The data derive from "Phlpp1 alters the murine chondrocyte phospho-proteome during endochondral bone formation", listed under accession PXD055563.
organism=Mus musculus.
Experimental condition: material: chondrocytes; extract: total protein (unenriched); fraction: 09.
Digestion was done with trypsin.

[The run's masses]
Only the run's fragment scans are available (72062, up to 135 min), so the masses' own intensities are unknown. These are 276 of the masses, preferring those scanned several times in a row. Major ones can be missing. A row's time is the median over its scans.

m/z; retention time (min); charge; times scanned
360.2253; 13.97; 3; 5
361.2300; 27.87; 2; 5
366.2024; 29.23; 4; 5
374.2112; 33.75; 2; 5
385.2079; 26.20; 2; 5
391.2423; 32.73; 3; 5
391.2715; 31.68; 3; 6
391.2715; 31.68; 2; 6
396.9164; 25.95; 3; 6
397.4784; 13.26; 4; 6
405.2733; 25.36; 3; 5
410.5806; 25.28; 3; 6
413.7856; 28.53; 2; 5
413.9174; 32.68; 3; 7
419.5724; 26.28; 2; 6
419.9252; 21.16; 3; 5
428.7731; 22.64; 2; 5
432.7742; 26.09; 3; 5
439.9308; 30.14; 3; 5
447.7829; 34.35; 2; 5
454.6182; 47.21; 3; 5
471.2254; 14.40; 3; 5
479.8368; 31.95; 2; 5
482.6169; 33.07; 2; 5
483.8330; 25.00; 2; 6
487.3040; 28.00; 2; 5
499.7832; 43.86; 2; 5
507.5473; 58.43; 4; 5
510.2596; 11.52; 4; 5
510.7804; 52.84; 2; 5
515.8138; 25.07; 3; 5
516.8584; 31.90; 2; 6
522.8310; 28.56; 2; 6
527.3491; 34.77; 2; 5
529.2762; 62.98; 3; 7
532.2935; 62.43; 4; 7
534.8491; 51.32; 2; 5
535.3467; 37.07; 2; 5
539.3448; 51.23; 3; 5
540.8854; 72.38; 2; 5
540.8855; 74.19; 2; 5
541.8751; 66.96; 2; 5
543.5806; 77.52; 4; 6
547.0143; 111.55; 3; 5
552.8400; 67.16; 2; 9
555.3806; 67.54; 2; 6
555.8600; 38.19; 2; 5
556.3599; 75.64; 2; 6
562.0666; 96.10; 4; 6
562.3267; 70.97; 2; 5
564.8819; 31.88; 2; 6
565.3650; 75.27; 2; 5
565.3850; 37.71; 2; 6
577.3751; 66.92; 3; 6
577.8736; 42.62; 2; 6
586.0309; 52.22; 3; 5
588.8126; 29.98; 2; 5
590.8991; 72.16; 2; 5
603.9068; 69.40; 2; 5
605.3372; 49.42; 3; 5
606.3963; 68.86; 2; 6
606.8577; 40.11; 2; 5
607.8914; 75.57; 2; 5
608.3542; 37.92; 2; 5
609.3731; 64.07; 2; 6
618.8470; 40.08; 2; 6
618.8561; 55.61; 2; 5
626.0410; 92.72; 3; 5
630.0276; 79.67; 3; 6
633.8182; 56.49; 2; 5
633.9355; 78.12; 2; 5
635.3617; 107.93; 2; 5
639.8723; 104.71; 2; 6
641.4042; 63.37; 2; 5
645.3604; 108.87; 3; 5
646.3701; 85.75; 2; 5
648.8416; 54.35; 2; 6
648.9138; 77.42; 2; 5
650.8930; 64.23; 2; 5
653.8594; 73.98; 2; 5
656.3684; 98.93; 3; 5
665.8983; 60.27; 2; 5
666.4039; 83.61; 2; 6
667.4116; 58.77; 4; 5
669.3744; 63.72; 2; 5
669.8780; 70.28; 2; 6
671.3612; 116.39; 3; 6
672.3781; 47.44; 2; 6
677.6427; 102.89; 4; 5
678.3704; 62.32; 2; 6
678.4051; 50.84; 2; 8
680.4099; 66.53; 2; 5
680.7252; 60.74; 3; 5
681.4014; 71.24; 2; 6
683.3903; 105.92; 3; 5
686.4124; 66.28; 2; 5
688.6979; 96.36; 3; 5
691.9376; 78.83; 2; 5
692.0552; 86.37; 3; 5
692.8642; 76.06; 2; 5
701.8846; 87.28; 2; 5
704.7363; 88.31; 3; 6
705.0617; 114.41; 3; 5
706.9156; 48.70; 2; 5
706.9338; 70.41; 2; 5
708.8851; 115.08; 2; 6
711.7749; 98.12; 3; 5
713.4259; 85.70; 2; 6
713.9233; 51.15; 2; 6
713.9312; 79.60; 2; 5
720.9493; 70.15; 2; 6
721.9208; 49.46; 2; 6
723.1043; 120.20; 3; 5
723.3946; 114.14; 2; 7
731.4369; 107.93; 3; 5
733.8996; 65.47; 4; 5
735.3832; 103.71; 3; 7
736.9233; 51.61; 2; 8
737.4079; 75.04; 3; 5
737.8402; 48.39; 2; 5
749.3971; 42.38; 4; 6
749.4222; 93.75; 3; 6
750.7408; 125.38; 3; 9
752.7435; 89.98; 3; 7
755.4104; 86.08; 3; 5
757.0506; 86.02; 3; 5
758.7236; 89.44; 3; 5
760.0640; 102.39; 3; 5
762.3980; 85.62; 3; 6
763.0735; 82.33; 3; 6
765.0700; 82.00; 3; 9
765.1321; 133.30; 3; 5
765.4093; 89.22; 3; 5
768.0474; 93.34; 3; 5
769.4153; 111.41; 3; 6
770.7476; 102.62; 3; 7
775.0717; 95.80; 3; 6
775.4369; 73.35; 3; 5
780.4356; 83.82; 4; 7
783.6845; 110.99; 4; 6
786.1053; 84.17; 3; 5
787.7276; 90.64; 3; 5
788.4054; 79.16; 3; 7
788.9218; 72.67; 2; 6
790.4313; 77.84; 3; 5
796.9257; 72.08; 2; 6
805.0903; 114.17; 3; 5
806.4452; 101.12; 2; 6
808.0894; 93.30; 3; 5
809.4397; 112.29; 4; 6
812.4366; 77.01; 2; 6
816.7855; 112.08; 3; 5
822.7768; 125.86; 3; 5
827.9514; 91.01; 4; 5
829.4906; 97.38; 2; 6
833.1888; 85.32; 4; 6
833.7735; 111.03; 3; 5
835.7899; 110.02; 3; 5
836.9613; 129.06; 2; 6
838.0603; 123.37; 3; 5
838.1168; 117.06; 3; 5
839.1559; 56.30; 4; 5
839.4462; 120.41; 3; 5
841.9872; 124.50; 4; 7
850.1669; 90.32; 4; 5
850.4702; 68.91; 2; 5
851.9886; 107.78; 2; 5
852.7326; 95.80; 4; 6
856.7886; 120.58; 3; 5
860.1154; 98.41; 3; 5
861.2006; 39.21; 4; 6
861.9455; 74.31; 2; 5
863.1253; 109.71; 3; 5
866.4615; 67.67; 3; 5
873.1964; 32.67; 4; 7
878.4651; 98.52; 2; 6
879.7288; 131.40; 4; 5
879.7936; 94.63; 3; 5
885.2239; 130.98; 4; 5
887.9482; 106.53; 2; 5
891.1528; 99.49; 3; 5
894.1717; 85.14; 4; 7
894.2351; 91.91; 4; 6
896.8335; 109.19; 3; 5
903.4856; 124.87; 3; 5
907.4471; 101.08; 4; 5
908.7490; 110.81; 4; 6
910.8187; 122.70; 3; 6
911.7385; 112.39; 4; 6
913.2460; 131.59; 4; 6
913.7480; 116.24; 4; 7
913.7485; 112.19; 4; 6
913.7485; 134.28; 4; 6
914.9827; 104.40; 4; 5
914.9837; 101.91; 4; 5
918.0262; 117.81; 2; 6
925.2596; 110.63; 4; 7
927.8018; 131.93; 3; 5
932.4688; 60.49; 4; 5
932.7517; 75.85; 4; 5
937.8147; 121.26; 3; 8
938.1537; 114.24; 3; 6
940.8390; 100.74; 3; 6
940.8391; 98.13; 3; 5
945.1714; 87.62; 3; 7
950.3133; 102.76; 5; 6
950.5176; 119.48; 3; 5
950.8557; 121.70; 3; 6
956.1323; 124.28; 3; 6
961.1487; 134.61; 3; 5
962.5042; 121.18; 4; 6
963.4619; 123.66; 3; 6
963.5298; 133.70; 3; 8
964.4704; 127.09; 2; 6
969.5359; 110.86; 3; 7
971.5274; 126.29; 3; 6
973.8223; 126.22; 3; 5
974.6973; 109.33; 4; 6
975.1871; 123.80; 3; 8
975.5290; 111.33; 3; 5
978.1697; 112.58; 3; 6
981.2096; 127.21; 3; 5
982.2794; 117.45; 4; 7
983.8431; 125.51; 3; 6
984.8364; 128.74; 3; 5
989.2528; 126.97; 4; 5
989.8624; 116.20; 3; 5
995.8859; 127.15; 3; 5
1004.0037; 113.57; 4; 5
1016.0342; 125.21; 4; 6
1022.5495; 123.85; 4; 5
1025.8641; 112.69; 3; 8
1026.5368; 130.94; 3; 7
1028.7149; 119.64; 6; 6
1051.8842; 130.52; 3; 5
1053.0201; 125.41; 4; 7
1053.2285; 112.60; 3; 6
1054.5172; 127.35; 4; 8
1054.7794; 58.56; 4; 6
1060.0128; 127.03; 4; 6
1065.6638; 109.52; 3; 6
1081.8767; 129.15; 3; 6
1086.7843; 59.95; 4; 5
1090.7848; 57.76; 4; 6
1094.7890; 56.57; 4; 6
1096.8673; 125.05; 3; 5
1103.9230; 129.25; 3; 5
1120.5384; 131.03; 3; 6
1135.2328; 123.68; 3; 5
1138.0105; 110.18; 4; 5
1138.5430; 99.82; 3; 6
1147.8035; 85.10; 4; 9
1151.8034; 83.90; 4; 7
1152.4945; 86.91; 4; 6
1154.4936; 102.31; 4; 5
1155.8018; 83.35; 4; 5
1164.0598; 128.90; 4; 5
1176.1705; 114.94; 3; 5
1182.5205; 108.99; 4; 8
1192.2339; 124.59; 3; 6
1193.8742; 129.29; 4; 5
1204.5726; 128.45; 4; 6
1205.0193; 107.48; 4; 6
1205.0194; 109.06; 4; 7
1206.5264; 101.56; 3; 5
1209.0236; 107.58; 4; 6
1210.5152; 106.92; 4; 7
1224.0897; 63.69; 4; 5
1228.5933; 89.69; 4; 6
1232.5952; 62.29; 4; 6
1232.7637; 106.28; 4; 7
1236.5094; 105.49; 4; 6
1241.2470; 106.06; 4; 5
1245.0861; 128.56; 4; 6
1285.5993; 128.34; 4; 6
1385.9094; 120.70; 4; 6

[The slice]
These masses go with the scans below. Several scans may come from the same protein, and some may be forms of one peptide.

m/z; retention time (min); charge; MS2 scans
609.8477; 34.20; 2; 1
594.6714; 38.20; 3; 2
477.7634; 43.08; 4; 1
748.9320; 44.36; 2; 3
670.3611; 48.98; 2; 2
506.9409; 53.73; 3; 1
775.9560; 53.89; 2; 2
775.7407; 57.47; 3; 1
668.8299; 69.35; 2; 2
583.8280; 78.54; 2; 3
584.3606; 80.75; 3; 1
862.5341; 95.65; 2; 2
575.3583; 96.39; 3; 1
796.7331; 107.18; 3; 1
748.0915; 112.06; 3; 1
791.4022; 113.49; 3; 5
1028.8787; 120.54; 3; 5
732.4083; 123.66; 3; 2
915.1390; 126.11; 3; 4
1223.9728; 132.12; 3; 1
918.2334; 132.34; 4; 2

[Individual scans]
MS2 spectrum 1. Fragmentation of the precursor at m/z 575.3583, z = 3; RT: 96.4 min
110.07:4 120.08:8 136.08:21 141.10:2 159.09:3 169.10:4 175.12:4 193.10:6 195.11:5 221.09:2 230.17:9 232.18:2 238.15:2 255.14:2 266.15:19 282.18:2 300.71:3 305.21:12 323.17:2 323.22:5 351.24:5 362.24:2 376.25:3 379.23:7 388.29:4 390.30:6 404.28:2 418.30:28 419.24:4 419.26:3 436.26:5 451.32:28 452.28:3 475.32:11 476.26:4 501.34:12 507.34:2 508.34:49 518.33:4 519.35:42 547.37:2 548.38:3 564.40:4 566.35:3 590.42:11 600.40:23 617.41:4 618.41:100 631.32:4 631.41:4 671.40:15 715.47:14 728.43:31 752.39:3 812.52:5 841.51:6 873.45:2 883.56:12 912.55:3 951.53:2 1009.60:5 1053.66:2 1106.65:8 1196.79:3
Best hit: (+304.21)-LTVPPALGYGK(+304.21) (confidence 99%)
Source protein: Peptidyl-prolyl cis-trans isomerase FKBP14 (Fkbp14, P59024)
Annotation: 136.08 (immonium Y); 141.10 (int PA-CO); 169.10 (int PA); 193.10 (int GY-CO); 195.11 (int PP); 221.09 (int GY); 266.15 (int PPA); 282.18 (int PAL); 305.21 (intact tag); 379.23 (int PPAL); 390.30 (a1); 418.30 (b1); 436.26 (int PPALG); 451.32 (y1); 501.34 (b2-H2O); 508.34 (y2); 519.35 (b2); 590.42 (a3); 600.40 (b3-H2O); 618.41 (b3); 671.40 (y3); 715.47 (b4); 728.43 (y4); 812.52 (b5); 841.51 (y5); 883.56 (b6); 912.55 (y6); 1009.60 (y7); 1053.66 (b8); 1106.65 (y8)

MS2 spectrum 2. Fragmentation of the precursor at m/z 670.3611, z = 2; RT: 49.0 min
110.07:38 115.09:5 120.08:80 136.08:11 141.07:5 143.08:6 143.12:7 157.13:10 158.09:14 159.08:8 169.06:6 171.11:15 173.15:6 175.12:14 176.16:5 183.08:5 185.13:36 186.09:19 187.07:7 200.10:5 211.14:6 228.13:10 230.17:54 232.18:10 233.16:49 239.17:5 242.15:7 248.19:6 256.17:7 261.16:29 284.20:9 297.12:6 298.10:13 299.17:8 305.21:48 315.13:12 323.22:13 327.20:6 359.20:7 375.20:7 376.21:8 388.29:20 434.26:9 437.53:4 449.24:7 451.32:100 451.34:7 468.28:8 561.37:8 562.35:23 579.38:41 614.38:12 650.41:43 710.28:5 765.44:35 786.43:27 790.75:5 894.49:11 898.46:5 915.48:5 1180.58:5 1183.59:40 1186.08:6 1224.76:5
Best hit: not identified

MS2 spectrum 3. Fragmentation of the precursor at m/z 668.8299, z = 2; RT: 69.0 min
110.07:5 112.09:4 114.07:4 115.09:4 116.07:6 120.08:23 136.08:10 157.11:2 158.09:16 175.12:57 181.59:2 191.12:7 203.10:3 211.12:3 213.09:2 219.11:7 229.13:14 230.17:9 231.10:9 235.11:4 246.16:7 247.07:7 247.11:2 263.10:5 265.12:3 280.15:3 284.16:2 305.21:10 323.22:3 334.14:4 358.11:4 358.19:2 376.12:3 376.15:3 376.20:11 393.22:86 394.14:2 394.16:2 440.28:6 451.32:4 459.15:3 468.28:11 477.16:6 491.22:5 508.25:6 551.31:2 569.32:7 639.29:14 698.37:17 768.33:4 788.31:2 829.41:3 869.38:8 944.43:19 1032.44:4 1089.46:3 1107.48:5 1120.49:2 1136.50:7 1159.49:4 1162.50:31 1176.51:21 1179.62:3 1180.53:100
Best hit: (+304.21)-YTEMDFAR (confidence 99%)
Source protein: mRNA turnover protein 4 homolog (Mrto4, Q9D0I8)
Annotation: 112.09 (immonium R-NH3); 120.08 (immonium F); 136.08 (immonium Y); 157.11 (y1-H2O); 158.09 (y1-NH3); 175.12 (y1); 191.12 (int FA-CO); 203.10 (int TE-CO); 213.09 (int TE-H2O); 219.11 (int FA); 229.13 (y2-NH3); 231.10 (int TE); 235.11 (int DF-CO); 246.16 (y2); 247.07 (int MD); 263.10 (int DF); 305.21 (intact tag); 334.14 (int DFA); 358.11 (int EMD-H2O); 376.12 (int EMD); 376.20 (y3-NH3); 393.22 (y3); 394.14 (int MDF); 440.28 (a1); 468.28 (b1); 477.16 (int TEMD); 491.22 (y4-NH3); 508.25 (y4); 551.31 (b2-H2O); 569.32 (b2); 639.29 (y5); 698.37 (b3); 768.33 (y6); 829.41 (b4); 869.38 (y7); 944.43 (b5)

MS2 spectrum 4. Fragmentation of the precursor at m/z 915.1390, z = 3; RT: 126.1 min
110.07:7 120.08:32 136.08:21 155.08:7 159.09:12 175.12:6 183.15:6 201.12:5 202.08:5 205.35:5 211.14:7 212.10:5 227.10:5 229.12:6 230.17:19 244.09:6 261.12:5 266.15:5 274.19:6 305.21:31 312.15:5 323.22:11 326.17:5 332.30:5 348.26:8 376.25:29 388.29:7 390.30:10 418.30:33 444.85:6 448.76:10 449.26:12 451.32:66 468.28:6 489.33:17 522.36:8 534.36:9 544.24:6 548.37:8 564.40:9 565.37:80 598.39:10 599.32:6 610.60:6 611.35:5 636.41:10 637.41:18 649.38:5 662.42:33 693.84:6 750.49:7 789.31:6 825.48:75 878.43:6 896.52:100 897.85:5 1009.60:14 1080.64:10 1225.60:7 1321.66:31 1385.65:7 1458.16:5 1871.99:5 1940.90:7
Best hit: (+304.21)-LFPYALAFMPPGYEEDM(+15.99)K(+304.21) (confidence 85%); else (+304.21)-LFPYALAFM(+15.99)PPGYEEDMK(+304.21) (confidence 15%)
Same sequence; the site is what is uncertain.
Source protein: N-alpha-acetyltransferase 15, NatA auxiliary subunit (Naa15, Q80UM3)
Annotation for the first candidate: 120.08 (immonium F); 136.08 (immonium Y); 155.08 (int PG); 261.12 (int PY); 305.21 (intact tag); 390.30 (a1); 418.30 (b1); 451.32 (y1); 534.36 (y2-CH4SO); 544.24 (int PPGYE); 565.37 (b2); 649.38 (y3-CH4SO); 662.42 (b3); 825.48 (b4); 896.52 (b5); 1009.60 (b6); 1080.64 (b7); 1321.66 (y9-CH4SO); 1385.65 (y9)

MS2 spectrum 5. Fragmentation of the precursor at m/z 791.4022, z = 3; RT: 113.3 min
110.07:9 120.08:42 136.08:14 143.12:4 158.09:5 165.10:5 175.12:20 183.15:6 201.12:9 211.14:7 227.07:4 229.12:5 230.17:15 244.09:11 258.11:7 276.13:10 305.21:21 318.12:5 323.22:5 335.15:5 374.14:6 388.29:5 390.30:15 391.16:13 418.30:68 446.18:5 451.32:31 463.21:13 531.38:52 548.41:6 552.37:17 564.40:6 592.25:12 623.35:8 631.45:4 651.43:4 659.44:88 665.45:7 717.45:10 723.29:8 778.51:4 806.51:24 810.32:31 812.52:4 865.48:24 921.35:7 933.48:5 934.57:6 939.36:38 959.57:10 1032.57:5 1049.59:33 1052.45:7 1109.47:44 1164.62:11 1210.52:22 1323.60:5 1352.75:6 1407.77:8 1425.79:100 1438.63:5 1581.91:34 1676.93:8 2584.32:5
Best hit: (+304.21)-LLQFQDLTGIESMEQC(+57.02)R (confidence 99%)
Source protein: FAS-associated factor 2 (Faf2, Q3TDN2)
Annotation: 120.08 (immonium F); 158.09 (y1-NH3); 175.12 (y1); 201.12 (int DL-CO); 229.12 (int DL); 244.09 (int QD); 258.11 (int EQ); 276.13 (int QF); 305.21 (intact tag); 318.12 (y2-NH3); 335.15 (y2); 390.30 (a1); 391.16 (int FQD); 418.30 (b1); 446.18 (y3-NH3); 463.21 (y3); 531.38 (b2); 592.25 (y4); 631.45 (a3); 659.44 (b3); 723.29 (y5); 778.51 (a4); 806.51 (b4); 810.32 (y6); 921.35 (y7-H2O); 934.57 (b5); 939.36 (y7); 1032.57 (b6-NH3); 1049.59 (b6); 1052.45 (y8); 1109.47 (y9); 1210.52 (y10); 1323.60 (y11); 1438.63 (y12)

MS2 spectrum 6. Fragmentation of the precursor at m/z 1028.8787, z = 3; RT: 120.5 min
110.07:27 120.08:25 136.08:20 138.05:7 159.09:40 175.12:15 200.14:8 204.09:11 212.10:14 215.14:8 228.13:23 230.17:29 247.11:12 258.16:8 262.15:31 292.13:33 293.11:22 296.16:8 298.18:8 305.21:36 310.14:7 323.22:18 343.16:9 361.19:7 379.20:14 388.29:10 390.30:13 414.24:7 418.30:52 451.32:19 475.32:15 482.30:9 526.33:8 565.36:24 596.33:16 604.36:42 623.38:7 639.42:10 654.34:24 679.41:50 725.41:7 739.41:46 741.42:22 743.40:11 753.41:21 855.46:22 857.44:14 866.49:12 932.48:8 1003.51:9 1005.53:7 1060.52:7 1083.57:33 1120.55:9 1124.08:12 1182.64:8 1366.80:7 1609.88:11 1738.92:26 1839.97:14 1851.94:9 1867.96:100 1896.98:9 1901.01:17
Best hit: (+304.21)-LFNPNDDGK(+304.21)EEPPTTLLWVQY (confidence 90%)
Source protein: N-alpha-acetyltransferase 15, NatA auxiliary subunit (Naa15, Q80UM3)
Annotation: 120.08 (immonium F); 136.08 (immonium Y); 159.09 (immonium W); 292.13 (y2-H2O); 293.11 (y2-NH3); 296.16 (int PPT); 305.21 (intact tag); 310.14 (y2); 390.30 (a1); 418.30 (b1); 565.36 (b2); 623.38 (int PPTTLL); 679.41 (b3); 1005.53 (b6); 1120.55 (b7); 1124.08 (b15-NH3++); 1609.88 (b9); 1738.92 (b10); 1839.97 (a11); 1867.96 (b11)

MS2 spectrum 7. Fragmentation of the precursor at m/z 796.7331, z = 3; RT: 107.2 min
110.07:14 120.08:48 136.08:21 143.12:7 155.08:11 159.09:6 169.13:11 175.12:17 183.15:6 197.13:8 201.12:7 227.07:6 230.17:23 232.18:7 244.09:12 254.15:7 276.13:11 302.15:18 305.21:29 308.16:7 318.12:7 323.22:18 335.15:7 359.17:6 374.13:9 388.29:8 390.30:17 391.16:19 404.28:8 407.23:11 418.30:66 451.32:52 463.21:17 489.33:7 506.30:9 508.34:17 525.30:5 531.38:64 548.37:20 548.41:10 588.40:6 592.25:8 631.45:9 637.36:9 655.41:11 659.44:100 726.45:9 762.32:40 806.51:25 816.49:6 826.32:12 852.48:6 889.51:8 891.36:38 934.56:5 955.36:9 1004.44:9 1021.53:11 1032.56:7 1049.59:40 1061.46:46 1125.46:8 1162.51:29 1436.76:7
Relative to scan 5, the neutral mass is about 15.99 Da heavier. Shared peaks include scan 5's b3, b4, b5, b6, y1, y2, y3 and y4. Moved by the same mass: scan 5's y6 to 826.32, y7 to 955.36, y9 to 1125.46.
Best hit: (+304.21)-LLQFQDLTGIESM(+15.99)EQC(+57.02)R (confidence 99%)
Source protein: FAS-associated factor 2 (Faf2, Q3TDN2)
Annotation: 120.08 (immonium F); 175.12 (y1); 244.09 (int QD); 276.13 (int QF); 305.21 (intact tag); 318.12 (y2-NH3); 335.15 (y2); 390.30 (a1); 391.16 (int FQD); 418.30 (b1); 463.21 (y3); 531.38 (b2); 592.25 (y4); 631.45 (a3); 659.44 (b3); 762.32 (y6-CH4SO); 806.51 (b4); 826.32 (y6); 891.36 (y7-CH4SO); 934.56 (b5); 955.36 (y7); 1004.44 (y8-CH4SO); 1032.56 (b6-NH3); 1049.59 (b6); 1061.46 (y9-CH4SO); 1125.46 (y9); 1162.51 (y10-CH4SO)

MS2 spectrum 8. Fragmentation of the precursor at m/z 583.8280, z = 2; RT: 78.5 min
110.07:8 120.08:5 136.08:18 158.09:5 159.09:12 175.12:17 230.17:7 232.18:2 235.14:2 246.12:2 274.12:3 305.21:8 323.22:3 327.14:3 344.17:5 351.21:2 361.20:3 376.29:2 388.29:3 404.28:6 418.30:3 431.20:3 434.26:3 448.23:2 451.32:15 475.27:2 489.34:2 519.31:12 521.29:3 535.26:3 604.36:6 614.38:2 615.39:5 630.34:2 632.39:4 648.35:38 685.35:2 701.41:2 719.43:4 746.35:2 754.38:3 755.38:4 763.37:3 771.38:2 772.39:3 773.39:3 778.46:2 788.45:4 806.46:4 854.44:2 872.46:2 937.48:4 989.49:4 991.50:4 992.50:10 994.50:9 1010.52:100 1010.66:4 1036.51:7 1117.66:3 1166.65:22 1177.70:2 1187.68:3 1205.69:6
Best hit: (+304.21)-VDLSSWR (confidence 99%)
Source protein: Guanine nucleotide-binding protein-like 1 (Gnl1, P36916)
Annotation: 158.09 (y1-NH3); 159.09 (immonium W); 175.12 (y1); 305.21 (intact tag); 344.17 (y2-NH3); 361.20 (y2); 376.29 (a1); 404.28 (b1); 431.20 (y3-NH3); 448.23 (y3); 519.31 (b2); 535.26 (y4); 614.38 (b3-H2O); 630.34 (y5-H2O); 632.39 (b3); 648.35 (y5); 701.41 (b4-H2O); 719.43 (b4); 746.35 (y6-NH3); 763.37 (y6); 778.46 (a5); 788.45 (b5-H2O); 806.46 (b5); 1166.65 (precursor)

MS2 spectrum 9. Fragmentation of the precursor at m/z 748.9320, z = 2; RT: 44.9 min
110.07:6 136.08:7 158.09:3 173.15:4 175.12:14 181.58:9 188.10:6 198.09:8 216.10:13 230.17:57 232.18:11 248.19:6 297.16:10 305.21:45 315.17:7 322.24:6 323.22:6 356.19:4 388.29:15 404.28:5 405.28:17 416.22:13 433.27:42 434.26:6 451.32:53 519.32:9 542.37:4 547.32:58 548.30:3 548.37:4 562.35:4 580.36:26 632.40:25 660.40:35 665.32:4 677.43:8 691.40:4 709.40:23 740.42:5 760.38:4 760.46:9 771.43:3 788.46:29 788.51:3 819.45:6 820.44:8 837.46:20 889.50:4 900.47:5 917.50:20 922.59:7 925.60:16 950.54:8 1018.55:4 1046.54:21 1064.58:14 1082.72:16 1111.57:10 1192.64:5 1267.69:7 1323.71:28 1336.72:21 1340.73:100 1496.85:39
Best hit: (+304.21)-QNLQEEK(+304.21) (confidence 99%)
Source protein: FAS-associated factor 2 (Faf2, Q3TDN2)
Annotation: 305.21 (intact tag); 356.19 (int NLQ); 405.28 (a1); 433.27 (b1); 451.32 (y1); 519.32 (a2); 547.32 (b2); 562.35 (y2-H2O); 580.36 (y2); 632.40 (a3); 660.40 (b3); 691.40 (y3-H2O); 709.40 (y3); 740.42 (precursor-NH3++); 760.46 (a4); 771.43 (b4-NH3); 788.46 (b4); 819.45 (y4-H2O); 820.44 (y4-NH3); 837.46 (y4); 889.50 (a5); 900.47 (b5-NH3); 917.50 (b5); 950.54 (y5); 1018.55 (a6); 1046.54 (b6); 1064.58 (y6); 1496.85 (precursor)

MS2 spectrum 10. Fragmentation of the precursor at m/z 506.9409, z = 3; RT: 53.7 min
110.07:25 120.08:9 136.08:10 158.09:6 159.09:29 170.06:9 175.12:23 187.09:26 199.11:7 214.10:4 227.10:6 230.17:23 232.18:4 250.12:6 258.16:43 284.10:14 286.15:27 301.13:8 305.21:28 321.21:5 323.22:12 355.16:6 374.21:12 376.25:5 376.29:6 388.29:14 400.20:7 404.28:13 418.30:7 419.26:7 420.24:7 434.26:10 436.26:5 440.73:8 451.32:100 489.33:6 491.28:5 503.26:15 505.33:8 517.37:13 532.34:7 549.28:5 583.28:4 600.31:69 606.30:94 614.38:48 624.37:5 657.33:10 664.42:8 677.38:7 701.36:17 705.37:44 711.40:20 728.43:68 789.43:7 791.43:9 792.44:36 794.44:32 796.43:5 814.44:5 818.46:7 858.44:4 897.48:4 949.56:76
Best hit: (+304.21)-EGDVLTPEQAR (confidence 99%)
Source protein: mRNA turnover protein 4 homolog (Mrto4, Q9D0I8)
Annotation: 158.09 (y1-NH3); 175.12 (y1); 305.21 (intact tag); 355.16 (int PEQ); 374.21 (y3); 434.26 (b1); 491.28 (b2); 503.26 (y4); 583.28 (y5-NH3); 600.31 (y5); 606.30 (b3); 677.38 (a4); 701.36 (y6); 705.37 (b4); 796.43 (y7-H2O); 814.44 (y7); 818.46 (b5)

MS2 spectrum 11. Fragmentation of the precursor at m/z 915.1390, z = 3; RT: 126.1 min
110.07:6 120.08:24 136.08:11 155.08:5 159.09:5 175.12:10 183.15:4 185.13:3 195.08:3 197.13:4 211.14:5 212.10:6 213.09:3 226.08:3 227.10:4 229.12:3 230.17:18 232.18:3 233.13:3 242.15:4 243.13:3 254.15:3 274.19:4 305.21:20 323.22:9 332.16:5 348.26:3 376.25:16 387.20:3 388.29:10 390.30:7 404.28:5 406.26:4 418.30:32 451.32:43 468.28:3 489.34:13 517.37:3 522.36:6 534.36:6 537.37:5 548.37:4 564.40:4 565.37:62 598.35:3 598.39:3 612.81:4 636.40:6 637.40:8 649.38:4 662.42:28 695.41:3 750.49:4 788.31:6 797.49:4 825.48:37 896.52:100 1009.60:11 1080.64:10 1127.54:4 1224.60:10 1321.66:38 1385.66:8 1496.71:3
The same precursor as scan 4 and at about the same time. Recurring here: that scan's b2, b3, b4, b5, b6, b7, y1 and y9.
Best hit: (+304.21)-LFPYALAFMPPGYEEDM(+15.99)K(+304.21) (confidence 98%)
Source protein: N-alpha-acetyltransferase 15, NatA auxiliary subunit (Naa15, Q80UM3)
Annotation: 120.08 (immonium F); 136.08 (immonium Y); 155.08 (int PG); 185.13 (int AL); 305.21 (intact tag); 332.16 (int PYA); 390.30 (a1); 418.30 (b1); 451.32 (y1); 534.36 (y2-CH4SO); 537.37 (a2); 565.37 (b2); 598.35 (y2); 649.38 (y3-CH4SO); 662.42 (b3); 797.49 (a4); 825.48 (b4); 896.52 (b5); 1009.60 (b6); 1080.64 (b7); 1224.60 (y8-CH4SO); 1321.66 (y9-CH4SO); 1385.66 (y9)

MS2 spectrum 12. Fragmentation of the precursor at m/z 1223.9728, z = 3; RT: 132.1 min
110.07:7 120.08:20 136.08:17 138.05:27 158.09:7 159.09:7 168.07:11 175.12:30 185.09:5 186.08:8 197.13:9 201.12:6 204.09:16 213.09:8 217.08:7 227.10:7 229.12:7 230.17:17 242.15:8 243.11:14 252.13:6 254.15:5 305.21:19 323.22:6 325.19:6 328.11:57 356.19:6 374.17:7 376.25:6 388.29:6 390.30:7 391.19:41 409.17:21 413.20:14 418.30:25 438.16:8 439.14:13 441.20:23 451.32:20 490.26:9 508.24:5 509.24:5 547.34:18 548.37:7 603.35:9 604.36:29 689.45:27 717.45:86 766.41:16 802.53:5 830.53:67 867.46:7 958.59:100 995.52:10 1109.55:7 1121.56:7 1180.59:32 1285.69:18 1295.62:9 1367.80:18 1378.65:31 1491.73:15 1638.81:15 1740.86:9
Best hit: (+304.21)-LEGLIQPDDLINQLTFIM(+15.99)DANQTYLVSER (confidence 99%)
Source protein: FAS-associated factor 2 (Faf2, Q3TDN2)
Annotation: 120.08 (immonium F); 136.08 (immonium Y); 158.09 (y1-NH3); 175.12 (y1); 185.09 (int PD-CO); 201.12 (int DL-CO); 213.09 (int PD); 217.08 (int SE); 229.12 (int DL); 242.15 (int IQ); 243.11 (int NQ); 305.21 (intact tag); 328.11 (int PDD); 356.19 (int INQ); 374.17 (y3-NH3); 390.30 (a1); 391.19 (y3); 418.30 (b1); 441.20 (int PDDL); 490.26 (y4); 509.24 (int TFIM(+15.99)); 547.34 (b2); 603.35 (y5); 604.36 (b3); 689.45 (a4); 717.45 (b4); 766.41 (y6); 802.53 (a5); 830.53 (b5); 867.46 (y7); 958.59 (b6); 995.52 (y8); 1109.55 (y9); 1180.59 (y10); 1285.69 (b9); 1295.62 (y11); 1378.65 (y12-CH4SO); 1491.73 (y13-CH4SO); 1638.81 (y14-CH4SO)

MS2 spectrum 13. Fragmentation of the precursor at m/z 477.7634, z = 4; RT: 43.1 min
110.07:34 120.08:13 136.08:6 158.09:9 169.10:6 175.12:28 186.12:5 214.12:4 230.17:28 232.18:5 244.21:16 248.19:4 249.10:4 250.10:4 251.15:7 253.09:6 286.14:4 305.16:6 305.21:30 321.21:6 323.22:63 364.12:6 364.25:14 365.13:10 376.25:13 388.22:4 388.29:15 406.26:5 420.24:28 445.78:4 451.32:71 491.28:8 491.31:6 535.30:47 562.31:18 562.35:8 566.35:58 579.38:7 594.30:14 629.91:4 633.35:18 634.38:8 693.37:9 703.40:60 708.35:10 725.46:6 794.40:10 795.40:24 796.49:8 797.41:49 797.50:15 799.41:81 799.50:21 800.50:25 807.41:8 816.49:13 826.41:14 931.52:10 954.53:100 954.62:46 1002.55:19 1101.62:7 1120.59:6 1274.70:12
Best hit: (+304.21)-VSSDNVADLHDK(+304.21) (confidence 99%)
Source protein: Proteasome subunit beta type-5 (Psmb5, O55234)
Annotation: 110.07 (immonium H); 286.14 (int VAD); 305.21 (intact tag); 451.32 (y1); 491.31 (b2); 566.35 (y2); 693.37 (b4); 703.40 (y3); 807.41 (b5); 816.49 (y4); 931.52 (y5); 1002.55 (y6); 1101.62 (y7)

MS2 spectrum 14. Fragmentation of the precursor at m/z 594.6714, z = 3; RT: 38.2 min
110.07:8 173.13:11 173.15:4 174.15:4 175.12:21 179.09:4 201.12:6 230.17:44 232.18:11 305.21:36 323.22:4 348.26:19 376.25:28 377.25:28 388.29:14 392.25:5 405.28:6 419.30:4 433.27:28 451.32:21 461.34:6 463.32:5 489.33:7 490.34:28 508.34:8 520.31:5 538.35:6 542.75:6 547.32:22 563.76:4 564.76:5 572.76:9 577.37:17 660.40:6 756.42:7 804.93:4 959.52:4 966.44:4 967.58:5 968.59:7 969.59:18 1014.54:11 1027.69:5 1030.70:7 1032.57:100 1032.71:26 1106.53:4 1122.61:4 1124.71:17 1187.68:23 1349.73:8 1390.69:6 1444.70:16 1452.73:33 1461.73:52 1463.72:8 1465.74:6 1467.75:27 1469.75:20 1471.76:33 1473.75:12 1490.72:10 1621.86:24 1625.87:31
Compared with scan 9, this peptide measures about 285.14 Da heavier. The peaks in common include scan 9's b1, b2 and b3. Moved by the same mass: scan 9's y4 to 1122.61 (y6 here), y6 to 1349.73 (y8 here).
Best hit: (+304.21)-QNLQEEK(+304.21)ER (confidence 90%)
Source protein: FAS-associated factor 2 (Faf2, Q3TDN2)
Annotation: 175.12 (y1); 305.21 (intact tag); 405.28 (a1); 433.27 (b1); 547.32 (b2); 660.40 (b3); 1122.61 (y6); 1349.73 (y8)

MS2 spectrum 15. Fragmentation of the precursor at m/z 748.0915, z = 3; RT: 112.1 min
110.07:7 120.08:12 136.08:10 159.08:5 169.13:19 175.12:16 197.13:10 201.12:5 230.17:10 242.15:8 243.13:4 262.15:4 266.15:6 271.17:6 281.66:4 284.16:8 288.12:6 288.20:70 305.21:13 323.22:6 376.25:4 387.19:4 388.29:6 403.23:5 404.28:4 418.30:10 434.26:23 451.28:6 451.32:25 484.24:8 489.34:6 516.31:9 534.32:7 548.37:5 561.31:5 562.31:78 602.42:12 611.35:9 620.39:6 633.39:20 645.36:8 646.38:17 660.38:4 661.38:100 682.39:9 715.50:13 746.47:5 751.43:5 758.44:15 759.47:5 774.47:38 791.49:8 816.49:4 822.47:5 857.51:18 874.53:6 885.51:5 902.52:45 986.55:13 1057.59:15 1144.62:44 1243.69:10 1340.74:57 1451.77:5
Best hit: (+304.21)-EQVLQPVSAEVLELDIR (confidence 99%)
Source protein: Guanine nucleotide-binding protein-like 1 (Gnl1, P36916)
Annotation: 159.08 (int SA); 169.13 (int PV-CO); 175.12 (y1); 197.13 (int PV); 242.15 (int LQ); 243.13 (int LE); 266.15 (int PVS-H2O); 271.17 (y2-NH3); 284.16 (int PVS); 288.12 (int SAE); 288.20 (y2); 305.21 (intact tag); 387.19 (int VSAE); 403.23 (y3); 434.26 (b1); 484.24 (int PVSAE); 516.31 (y4); 534.32 (a2); 562.31 (b2); 633.39 (a3); 645.36 (y5); 661.38 (b3); 746.47 (a4); 758.44 (y6); 774.47 (b4); 857.51 (y7); 874.53 (a5); 902.52 (b5); 986.55 (y8); 1057.59 (y9); 1144.62 (y10); 1243.69 (y11); 1340.74 (y12); 1451.77 (y13-NH3)

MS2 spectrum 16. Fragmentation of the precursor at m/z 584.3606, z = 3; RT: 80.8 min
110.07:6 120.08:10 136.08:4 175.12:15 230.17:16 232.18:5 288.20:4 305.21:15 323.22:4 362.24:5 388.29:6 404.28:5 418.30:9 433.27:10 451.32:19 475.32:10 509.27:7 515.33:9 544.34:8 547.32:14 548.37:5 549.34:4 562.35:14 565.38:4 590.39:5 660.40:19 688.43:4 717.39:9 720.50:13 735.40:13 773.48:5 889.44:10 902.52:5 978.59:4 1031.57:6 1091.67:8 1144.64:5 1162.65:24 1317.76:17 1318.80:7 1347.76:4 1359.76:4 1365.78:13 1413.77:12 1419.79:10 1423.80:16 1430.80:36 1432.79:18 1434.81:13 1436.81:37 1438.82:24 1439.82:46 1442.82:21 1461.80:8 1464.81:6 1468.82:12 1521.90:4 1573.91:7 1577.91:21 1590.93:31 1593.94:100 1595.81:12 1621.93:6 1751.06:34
Best hit: (+304.21)-QNLIEELRK(+304.21) (confidence 90%)
Source protein: mRNA turnover protein 4 homolog (Mrto4, Q9D0I8)
Annotation: 305.21 (intact tag); 433.27 (b1); 451.32 (y1); 547.32 (b2); 590.39 (y2-NH3); 660.40 (b3); 720.50 (y3); 773.48 (b4); 902.52 (b5); 978.59 (y5); 1031.57 (b6); 1091.67 (y6); 1318.80 (y8); 1751.06 (precursor)

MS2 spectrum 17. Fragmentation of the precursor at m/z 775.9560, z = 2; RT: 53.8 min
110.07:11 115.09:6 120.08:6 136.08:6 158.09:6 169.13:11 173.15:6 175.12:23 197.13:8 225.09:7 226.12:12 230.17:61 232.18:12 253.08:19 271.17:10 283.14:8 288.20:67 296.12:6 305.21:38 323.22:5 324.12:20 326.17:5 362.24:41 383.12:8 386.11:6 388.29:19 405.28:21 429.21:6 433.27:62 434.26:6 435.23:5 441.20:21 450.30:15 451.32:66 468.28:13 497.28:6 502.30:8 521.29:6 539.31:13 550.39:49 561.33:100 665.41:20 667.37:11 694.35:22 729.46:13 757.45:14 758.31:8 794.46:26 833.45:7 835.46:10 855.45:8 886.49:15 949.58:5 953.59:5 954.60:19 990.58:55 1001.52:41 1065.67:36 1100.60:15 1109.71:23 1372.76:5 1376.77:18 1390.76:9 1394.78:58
Best hit: (+304.21)-GAQPVEDVK(+304.21) (confidence 99%)
Source protein: Rab9 effector protein with kelch motifs (Rabepk, Q8VCH5)
Annotation: 169.13 (int PV-CO); 197.13 (int PV); 226.12 (int QP); 305.21 (intact tag); 326.17 (int PVE); 362.24 (b1); 405.28 (a2); 433.27 (b2); 441.20 (int PVED); 451.32 (y1); 550.39 (y2); 561.33 (b3); 665.41 (y3); 729.46 (a5); 757.45 (b5); 794.46 (y4); 886.49 (b6); 990.58 (y6); 1001.52 (b7); 1100.60 (b8)

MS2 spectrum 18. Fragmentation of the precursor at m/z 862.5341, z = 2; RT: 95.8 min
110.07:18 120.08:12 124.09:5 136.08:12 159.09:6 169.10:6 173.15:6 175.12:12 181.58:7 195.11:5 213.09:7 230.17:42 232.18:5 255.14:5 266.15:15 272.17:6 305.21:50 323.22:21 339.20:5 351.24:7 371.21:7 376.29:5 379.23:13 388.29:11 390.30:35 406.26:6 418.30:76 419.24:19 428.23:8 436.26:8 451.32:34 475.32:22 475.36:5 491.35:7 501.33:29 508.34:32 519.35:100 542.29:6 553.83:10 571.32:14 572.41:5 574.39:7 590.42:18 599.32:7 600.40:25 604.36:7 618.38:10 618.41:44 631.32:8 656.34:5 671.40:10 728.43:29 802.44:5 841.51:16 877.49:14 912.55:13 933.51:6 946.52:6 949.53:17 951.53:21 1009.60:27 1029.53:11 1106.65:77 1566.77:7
The same neutral mass as scan 1, in a different charge state. Recurring here: scan 1's y1, y2, y3, y4, y5, y6, y7 and y8.
Best hit: (+304.21)-LTVPPALGYGK(+304.21) (confidence 99%)
Source protein: Peptidyl-prolyl cis-trans isomerase FKBP14 (Fkbp14, P59024)
Annotation: 136.08 (immonium Y); 169.10 (int PA); 195.11 (int PP); 266.15 (int PPA); 305.21 (intact tag); 339.20 (int PALG); 379.23 (int PPAL); 390.30 (a1); 418.30 (b1); 436.26 (int PPALG); 451.32 (y1); 491.35 (a2); 501.33 (b2-H2O); 508.34 (y2); 519.35 (b2); 553.83 (y8++); 590.42 (a3); 599.32 (int PPALGY); 600.40 (b3-H2O); 618.41 (b3); 671.40 (y3); 728.43 (y4); 841.51 (y5); 912.55 (y6); 1009.60 (y7); 1106.65 (y8)

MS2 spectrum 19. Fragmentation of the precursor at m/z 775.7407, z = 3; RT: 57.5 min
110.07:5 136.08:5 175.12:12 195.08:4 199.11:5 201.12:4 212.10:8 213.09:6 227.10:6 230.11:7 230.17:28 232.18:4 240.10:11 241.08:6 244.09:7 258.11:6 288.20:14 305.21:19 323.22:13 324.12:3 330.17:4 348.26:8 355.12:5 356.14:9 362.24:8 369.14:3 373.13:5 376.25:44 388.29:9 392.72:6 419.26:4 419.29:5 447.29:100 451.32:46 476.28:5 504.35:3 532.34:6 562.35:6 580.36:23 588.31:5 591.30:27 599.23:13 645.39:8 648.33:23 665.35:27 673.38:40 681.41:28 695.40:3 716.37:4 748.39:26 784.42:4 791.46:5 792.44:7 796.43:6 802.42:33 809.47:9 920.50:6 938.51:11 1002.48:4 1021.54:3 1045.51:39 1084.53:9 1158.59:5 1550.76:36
Best hit: (+304.21)-AAPEEQDLTQEQTEK(+304.21) (confidence 99%)
Source protein: FAS-associated factor 2 (Faf2, Q3TDN2)
Annotation: 199.11 (int PE-CO); 212.10 (int TQ-H2O); 227.10 (int PE); 230.11 (int TQ); 240.10 (int EQ-H2O); 244.09 (int QD); 258.11 (int EQ); 305.21 (intact tag); 330.17 (int DLT); 348.26 (a1); 355.12 (int EQD-H2O); 356.14 (int PEE); 373.13 (int EQD); 376.25 (b1); 419.29 (a2); 447.29 (b2); 451.32 (y1); 562.35 (y2-H2O); 580.36 (y2); 599.23 (int PEEQD); 645.39 (a4); 673.38 (b4); 681.41 (y3); 784.42 (b5-H2O); 791.46 (y4-H2O); 792.44 (y4-NH3); 802.42 (b5); 809.47 (y4); 920.50 (y5-H2O); 938.51 (y5); 1045.51 (b7); 1158.59 (b8)

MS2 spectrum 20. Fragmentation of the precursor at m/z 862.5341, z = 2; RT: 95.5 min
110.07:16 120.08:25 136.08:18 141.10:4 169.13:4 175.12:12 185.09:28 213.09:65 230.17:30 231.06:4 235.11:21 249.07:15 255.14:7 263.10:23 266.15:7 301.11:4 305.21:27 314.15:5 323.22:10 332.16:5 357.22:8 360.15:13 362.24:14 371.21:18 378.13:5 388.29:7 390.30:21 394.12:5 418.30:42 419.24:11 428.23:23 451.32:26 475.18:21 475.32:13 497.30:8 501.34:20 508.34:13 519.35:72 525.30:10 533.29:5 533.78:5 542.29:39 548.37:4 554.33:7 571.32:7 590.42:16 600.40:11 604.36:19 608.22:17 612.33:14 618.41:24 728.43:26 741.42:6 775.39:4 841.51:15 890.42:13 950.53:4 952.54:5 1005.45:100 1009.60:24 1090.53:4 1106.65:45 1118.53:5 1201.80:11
The same precursor as scan 18 and at about the same time. Shared peaks include scan 18's b2, b3, y1, y2, y4, y5, y7 and y8.
Best hit: (+304.21)-LTVPPALGYGK(+304.21) (confidence 99%)
Source protein: Peptidyl-prolyl cis-trans isomerase FKBP14 (Fkbp14, P59024)
Annotation: 136.08 (immonium Y); 266.15 (int PPA); 305.21 (intact tag); 390.30 (a1); 418.30 (b1); 451.32 (y1); 501.34 (b2-H2O); 508.34 (y2); 519.35 (b2); 590.42 (a3); 600.40 (b3-H2O); 618.41 (b3); 728.43 (y4); 841.51 (y5); 1009.60 (y7); 1106.65 (y8)

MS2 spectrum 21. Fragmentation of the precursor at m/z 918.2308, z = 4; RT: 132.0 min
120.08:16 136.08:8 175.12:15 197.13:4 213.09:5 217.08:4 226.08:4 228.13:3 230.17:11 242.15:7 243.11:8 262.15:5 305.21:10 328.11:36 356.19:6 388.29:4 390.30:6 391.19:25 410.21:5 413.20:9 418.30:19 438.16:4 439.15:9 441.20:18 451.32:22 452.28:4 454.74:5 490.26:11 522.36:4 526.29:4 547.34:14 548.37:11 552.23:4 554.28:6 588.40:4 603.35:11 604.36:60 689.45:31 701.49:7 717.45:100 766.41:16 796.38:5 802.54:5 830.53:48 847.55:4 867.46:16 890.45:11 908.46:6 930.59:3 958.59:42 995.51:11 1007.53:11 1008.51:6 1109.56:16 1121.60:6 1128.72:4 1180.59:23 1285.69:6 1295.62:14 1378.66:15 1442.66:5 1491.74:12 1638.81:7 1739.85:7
Same neutral mass as scan 12, at another charge and at about the same time. Shared peaks include scan 12's y4, y5, y6, y7, y8, y9, y10 and y11.
Best hit: (+304.21)-LEGLIQPDDLINQLTFIM(+15.99)DANQTYLVSER (confidence 99%)
Source protein: FAS-associated factor 2 (Faf2, Q3TDN2)
Annotation: 120.08 (immonium F); 136.08 (immonium Y); 175.12 (y1); 213.09 (int PD); 217.08 (int SE); 228.13 (int IN); 242.15 (int IQ); 243.11 (int NQ); 305.21 (intact tag); 328.11 (int PDD); 356.19 (int INQ); 390.30 (a1); 391.19 (y3); 418.30 (b1); 441.20 (int PDDL); 452.28 (int LIQP); 490.26 (y4); 547.34 (b2); 554.28 (int PDDLI); 603.35 (y5); 604.36 (b3); 689.45 (a4); 717.45 (b4); 766.41 (y6); 802.54 (a5); 830.53 (b5); 867.46 (y7); 930.59 (a6); 958.59 (b6); 995.51 (y8); 1109.56 (y9); 1180.59 (y10); 1285.69 (b9); 1295.62 (y11); 1378.66 (y12-CH4SO); 1442.66 (y12); 1491.74 (y13-CH4SO); 1638.81 (y14-CH4SO); 1739.85 (y15-CH4SO)

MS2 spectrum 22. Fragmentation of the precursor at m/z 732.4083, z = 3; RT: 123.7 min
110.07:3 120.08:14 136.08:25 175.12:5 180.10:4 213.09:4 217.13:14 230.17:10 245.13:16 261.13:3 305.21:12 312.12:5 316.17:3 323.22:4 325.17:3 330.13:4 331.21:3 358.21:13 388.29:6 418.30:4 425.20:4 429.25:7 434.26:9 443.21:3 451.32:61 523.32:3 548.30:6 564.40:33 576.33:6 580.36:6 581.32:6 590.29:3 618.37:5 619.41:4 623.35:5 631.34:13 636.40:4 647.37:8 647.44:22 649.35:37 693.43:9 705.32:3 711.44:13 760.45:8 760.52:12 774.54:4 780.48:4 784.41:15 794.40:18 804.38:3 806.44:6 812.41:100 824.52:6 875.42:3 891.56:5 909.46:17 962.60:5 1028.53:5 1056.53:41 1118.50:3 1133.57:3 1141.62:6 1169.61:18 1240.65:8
Best hit: (+304.21)-ENTYPFLAMIM(+15.99)LK(+304.21) (confidence 99%)
Source protein: FAS-associated factor 2 (Faf2, Q3TDN2)
Annotation: 120.08 (immonium F); 136.08 (immonium Y); 217.13 (int PF-CO); 245.13 (int PF); 261.13 (int IM(+15.99)); 305.21 (intact tag); 316.17 (int LAM); 358.21 (int PFL); 429.25 (int PFLA); 434.26 (b1); 451.32 (y1); 548.30 (b2); 564.40 (y2); 631.34 (b3-H2O); 647.44 (y3-CH4SO); 649.35 (b3); 693.43 (y3-H2O); 711.44 (y3); 760.52 (y4-CH4SO); 784.41 (a4); 794.40 (b4-H2O); 812.41 (b4); 824.52 (y4); 891.56 (y5-CH4SO); 909.46 (b5); 962.60 (y6-CH4SO); 1028.53 (a6); 1056.53 (b6); 1141.62 (a7); 1169.61 (b7); 1240.65 (b8)

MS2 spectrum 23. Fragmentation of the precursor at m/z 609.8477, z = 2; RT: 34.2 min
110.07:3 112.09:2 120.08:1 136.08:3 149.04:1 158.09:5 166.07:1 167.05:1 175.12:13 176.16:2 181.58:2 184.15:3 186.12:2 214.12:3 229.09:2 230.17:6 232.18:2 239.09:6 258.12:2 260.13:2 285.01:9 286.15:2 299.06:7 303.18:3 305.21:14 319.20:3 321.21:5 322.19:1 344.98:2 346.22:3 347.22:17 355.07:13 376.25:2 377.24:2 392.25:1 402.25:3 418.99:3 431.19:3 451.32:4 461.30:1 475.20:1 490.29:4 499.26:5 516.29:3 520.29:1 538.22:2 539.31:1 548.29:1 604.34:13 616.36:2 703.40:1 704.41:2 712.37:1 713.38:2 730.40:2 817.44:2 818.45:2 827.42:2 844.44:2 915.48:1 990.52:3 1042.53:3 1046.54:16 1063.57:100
Best hit: (+304.21)-ANNVNVGAR (confidence 99%)
Source protein: Ribonuclease H2 subunit B (Rnaseh2b, Q80ZV0)
Annotation: 112.09 (immonium R-NH3); 158.09 (y1-NH3); 175.12 (y1); 286.15 (y3-NH3); 303.18 (y3); 305.21 (intact tag); 376.25 (b1); 402.25 (y4); 490.29 (b2); 499.26 (y5-NH3); 516.29 (y5); 604.34 (b3); 703.40 (b4); 712.37 (y7-NH3); 817.44 (b5)

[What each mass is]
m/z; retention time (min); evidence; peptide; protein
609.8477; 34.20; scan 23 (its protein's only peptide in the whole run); (+304.21)-ANNVNVGAR; Rnaseh2b (rests on one peptide)
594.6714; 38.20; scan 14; (+304.21)-QNLQEEK(+304.21)ER; Faf2
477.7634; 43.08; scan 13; (+304.21)-VSSDNVADLHDK(+304.21); Psmb5
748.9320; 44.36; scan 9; (+304.21)-QNLQEEK(+304.21); Faf2
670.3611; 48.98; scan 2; no label; -
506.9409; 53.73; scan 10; (+304.21)-EGDVLTPEQAR; Mrto4
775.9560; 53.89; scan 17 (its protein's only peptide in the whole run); (+304.21)-GAQPVEDVK(+304.21); Rabepk (rests on one peptide)
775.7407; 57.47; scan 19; (+304.21)-AAPEEQDLTQEQTEK(+304.21); Faf2
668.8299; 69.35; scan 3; (+304.21)-YTEMDFAR; Mrto4
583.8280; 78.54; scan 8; (+304.21)-VDLSSWR; Gnl1
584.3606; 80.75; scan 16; (+304.21)-QNLIEELRK(+304.21); Mrto4
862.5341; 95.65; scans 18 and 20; (+304.21)-LTVPPALGYGK(+304.21); Fkbp14
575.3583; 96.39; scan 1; (+304.21)-LTVPPALGYGK(+304.21); Fkbp14
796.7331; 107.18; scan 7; (+304.21)-LLQFQDLTGIESM(+15.99)EQC(+57.02)R; Faf2
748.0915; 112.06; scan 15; (+304.21)-EQVLQPVSAEVLELDIR; Gnl1
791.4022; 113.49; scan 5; (+304.21)-LLQFQDLTGIESMEQC(+57.02)R; Faf2
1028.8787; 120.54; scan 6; (+304.21)-LFNPNDDGK(+304.21)EEPPTTLLWVQY; Naa15
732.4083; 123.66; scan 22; (+304.21)-ENTYPFLAMIM(+15.99)LK(+304.21); Faf2
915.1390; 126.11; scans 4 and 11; (+304.21)-LFPYALAFMPPGYEEDM(+15.99)K(+304.21); Naa15
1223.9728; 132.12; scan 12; (+304.21)-LEGLIQPDDLINQLTFIM(+15.99)DANQTYLVSER; Faf2
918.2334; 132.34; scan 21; (+304.21)-LEGLIQPDDLINQLTFIM(+15.99)DANQTYLVSER; Faf2

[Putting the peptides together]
- Scans 3, 10 and 16: 3 peptides of mRNA turnover protein 4 homolog (Mrto4, Q9D0I8). These scans cover residues 24-32, 119-126 and 178-188 of its 239 residues.
- Scans 4, 6 and 11: 2 peptides of N-alpha-acetyltransferase 15, NatA auxiliary subunit (Naa15, Q80UM3). These scans cover residues 358-378 and 830-847 of its 865 residues.
- Scans 5, 7, 9, 12, 14, 19, 21 and 22: 6 peptides of FAS-associated factor 2 (Faf2, Q3TDN2). These scans cover residues 2-33, 227-239, 249-277 and 337-345 of its 445 residues.
- Scans 8 and 15: 2 peptides of Guanine nucleotide-binding protein-like 1 (Gnl1, P36916). These scans cover residues 102-118 and 302-308 of its 607 residues.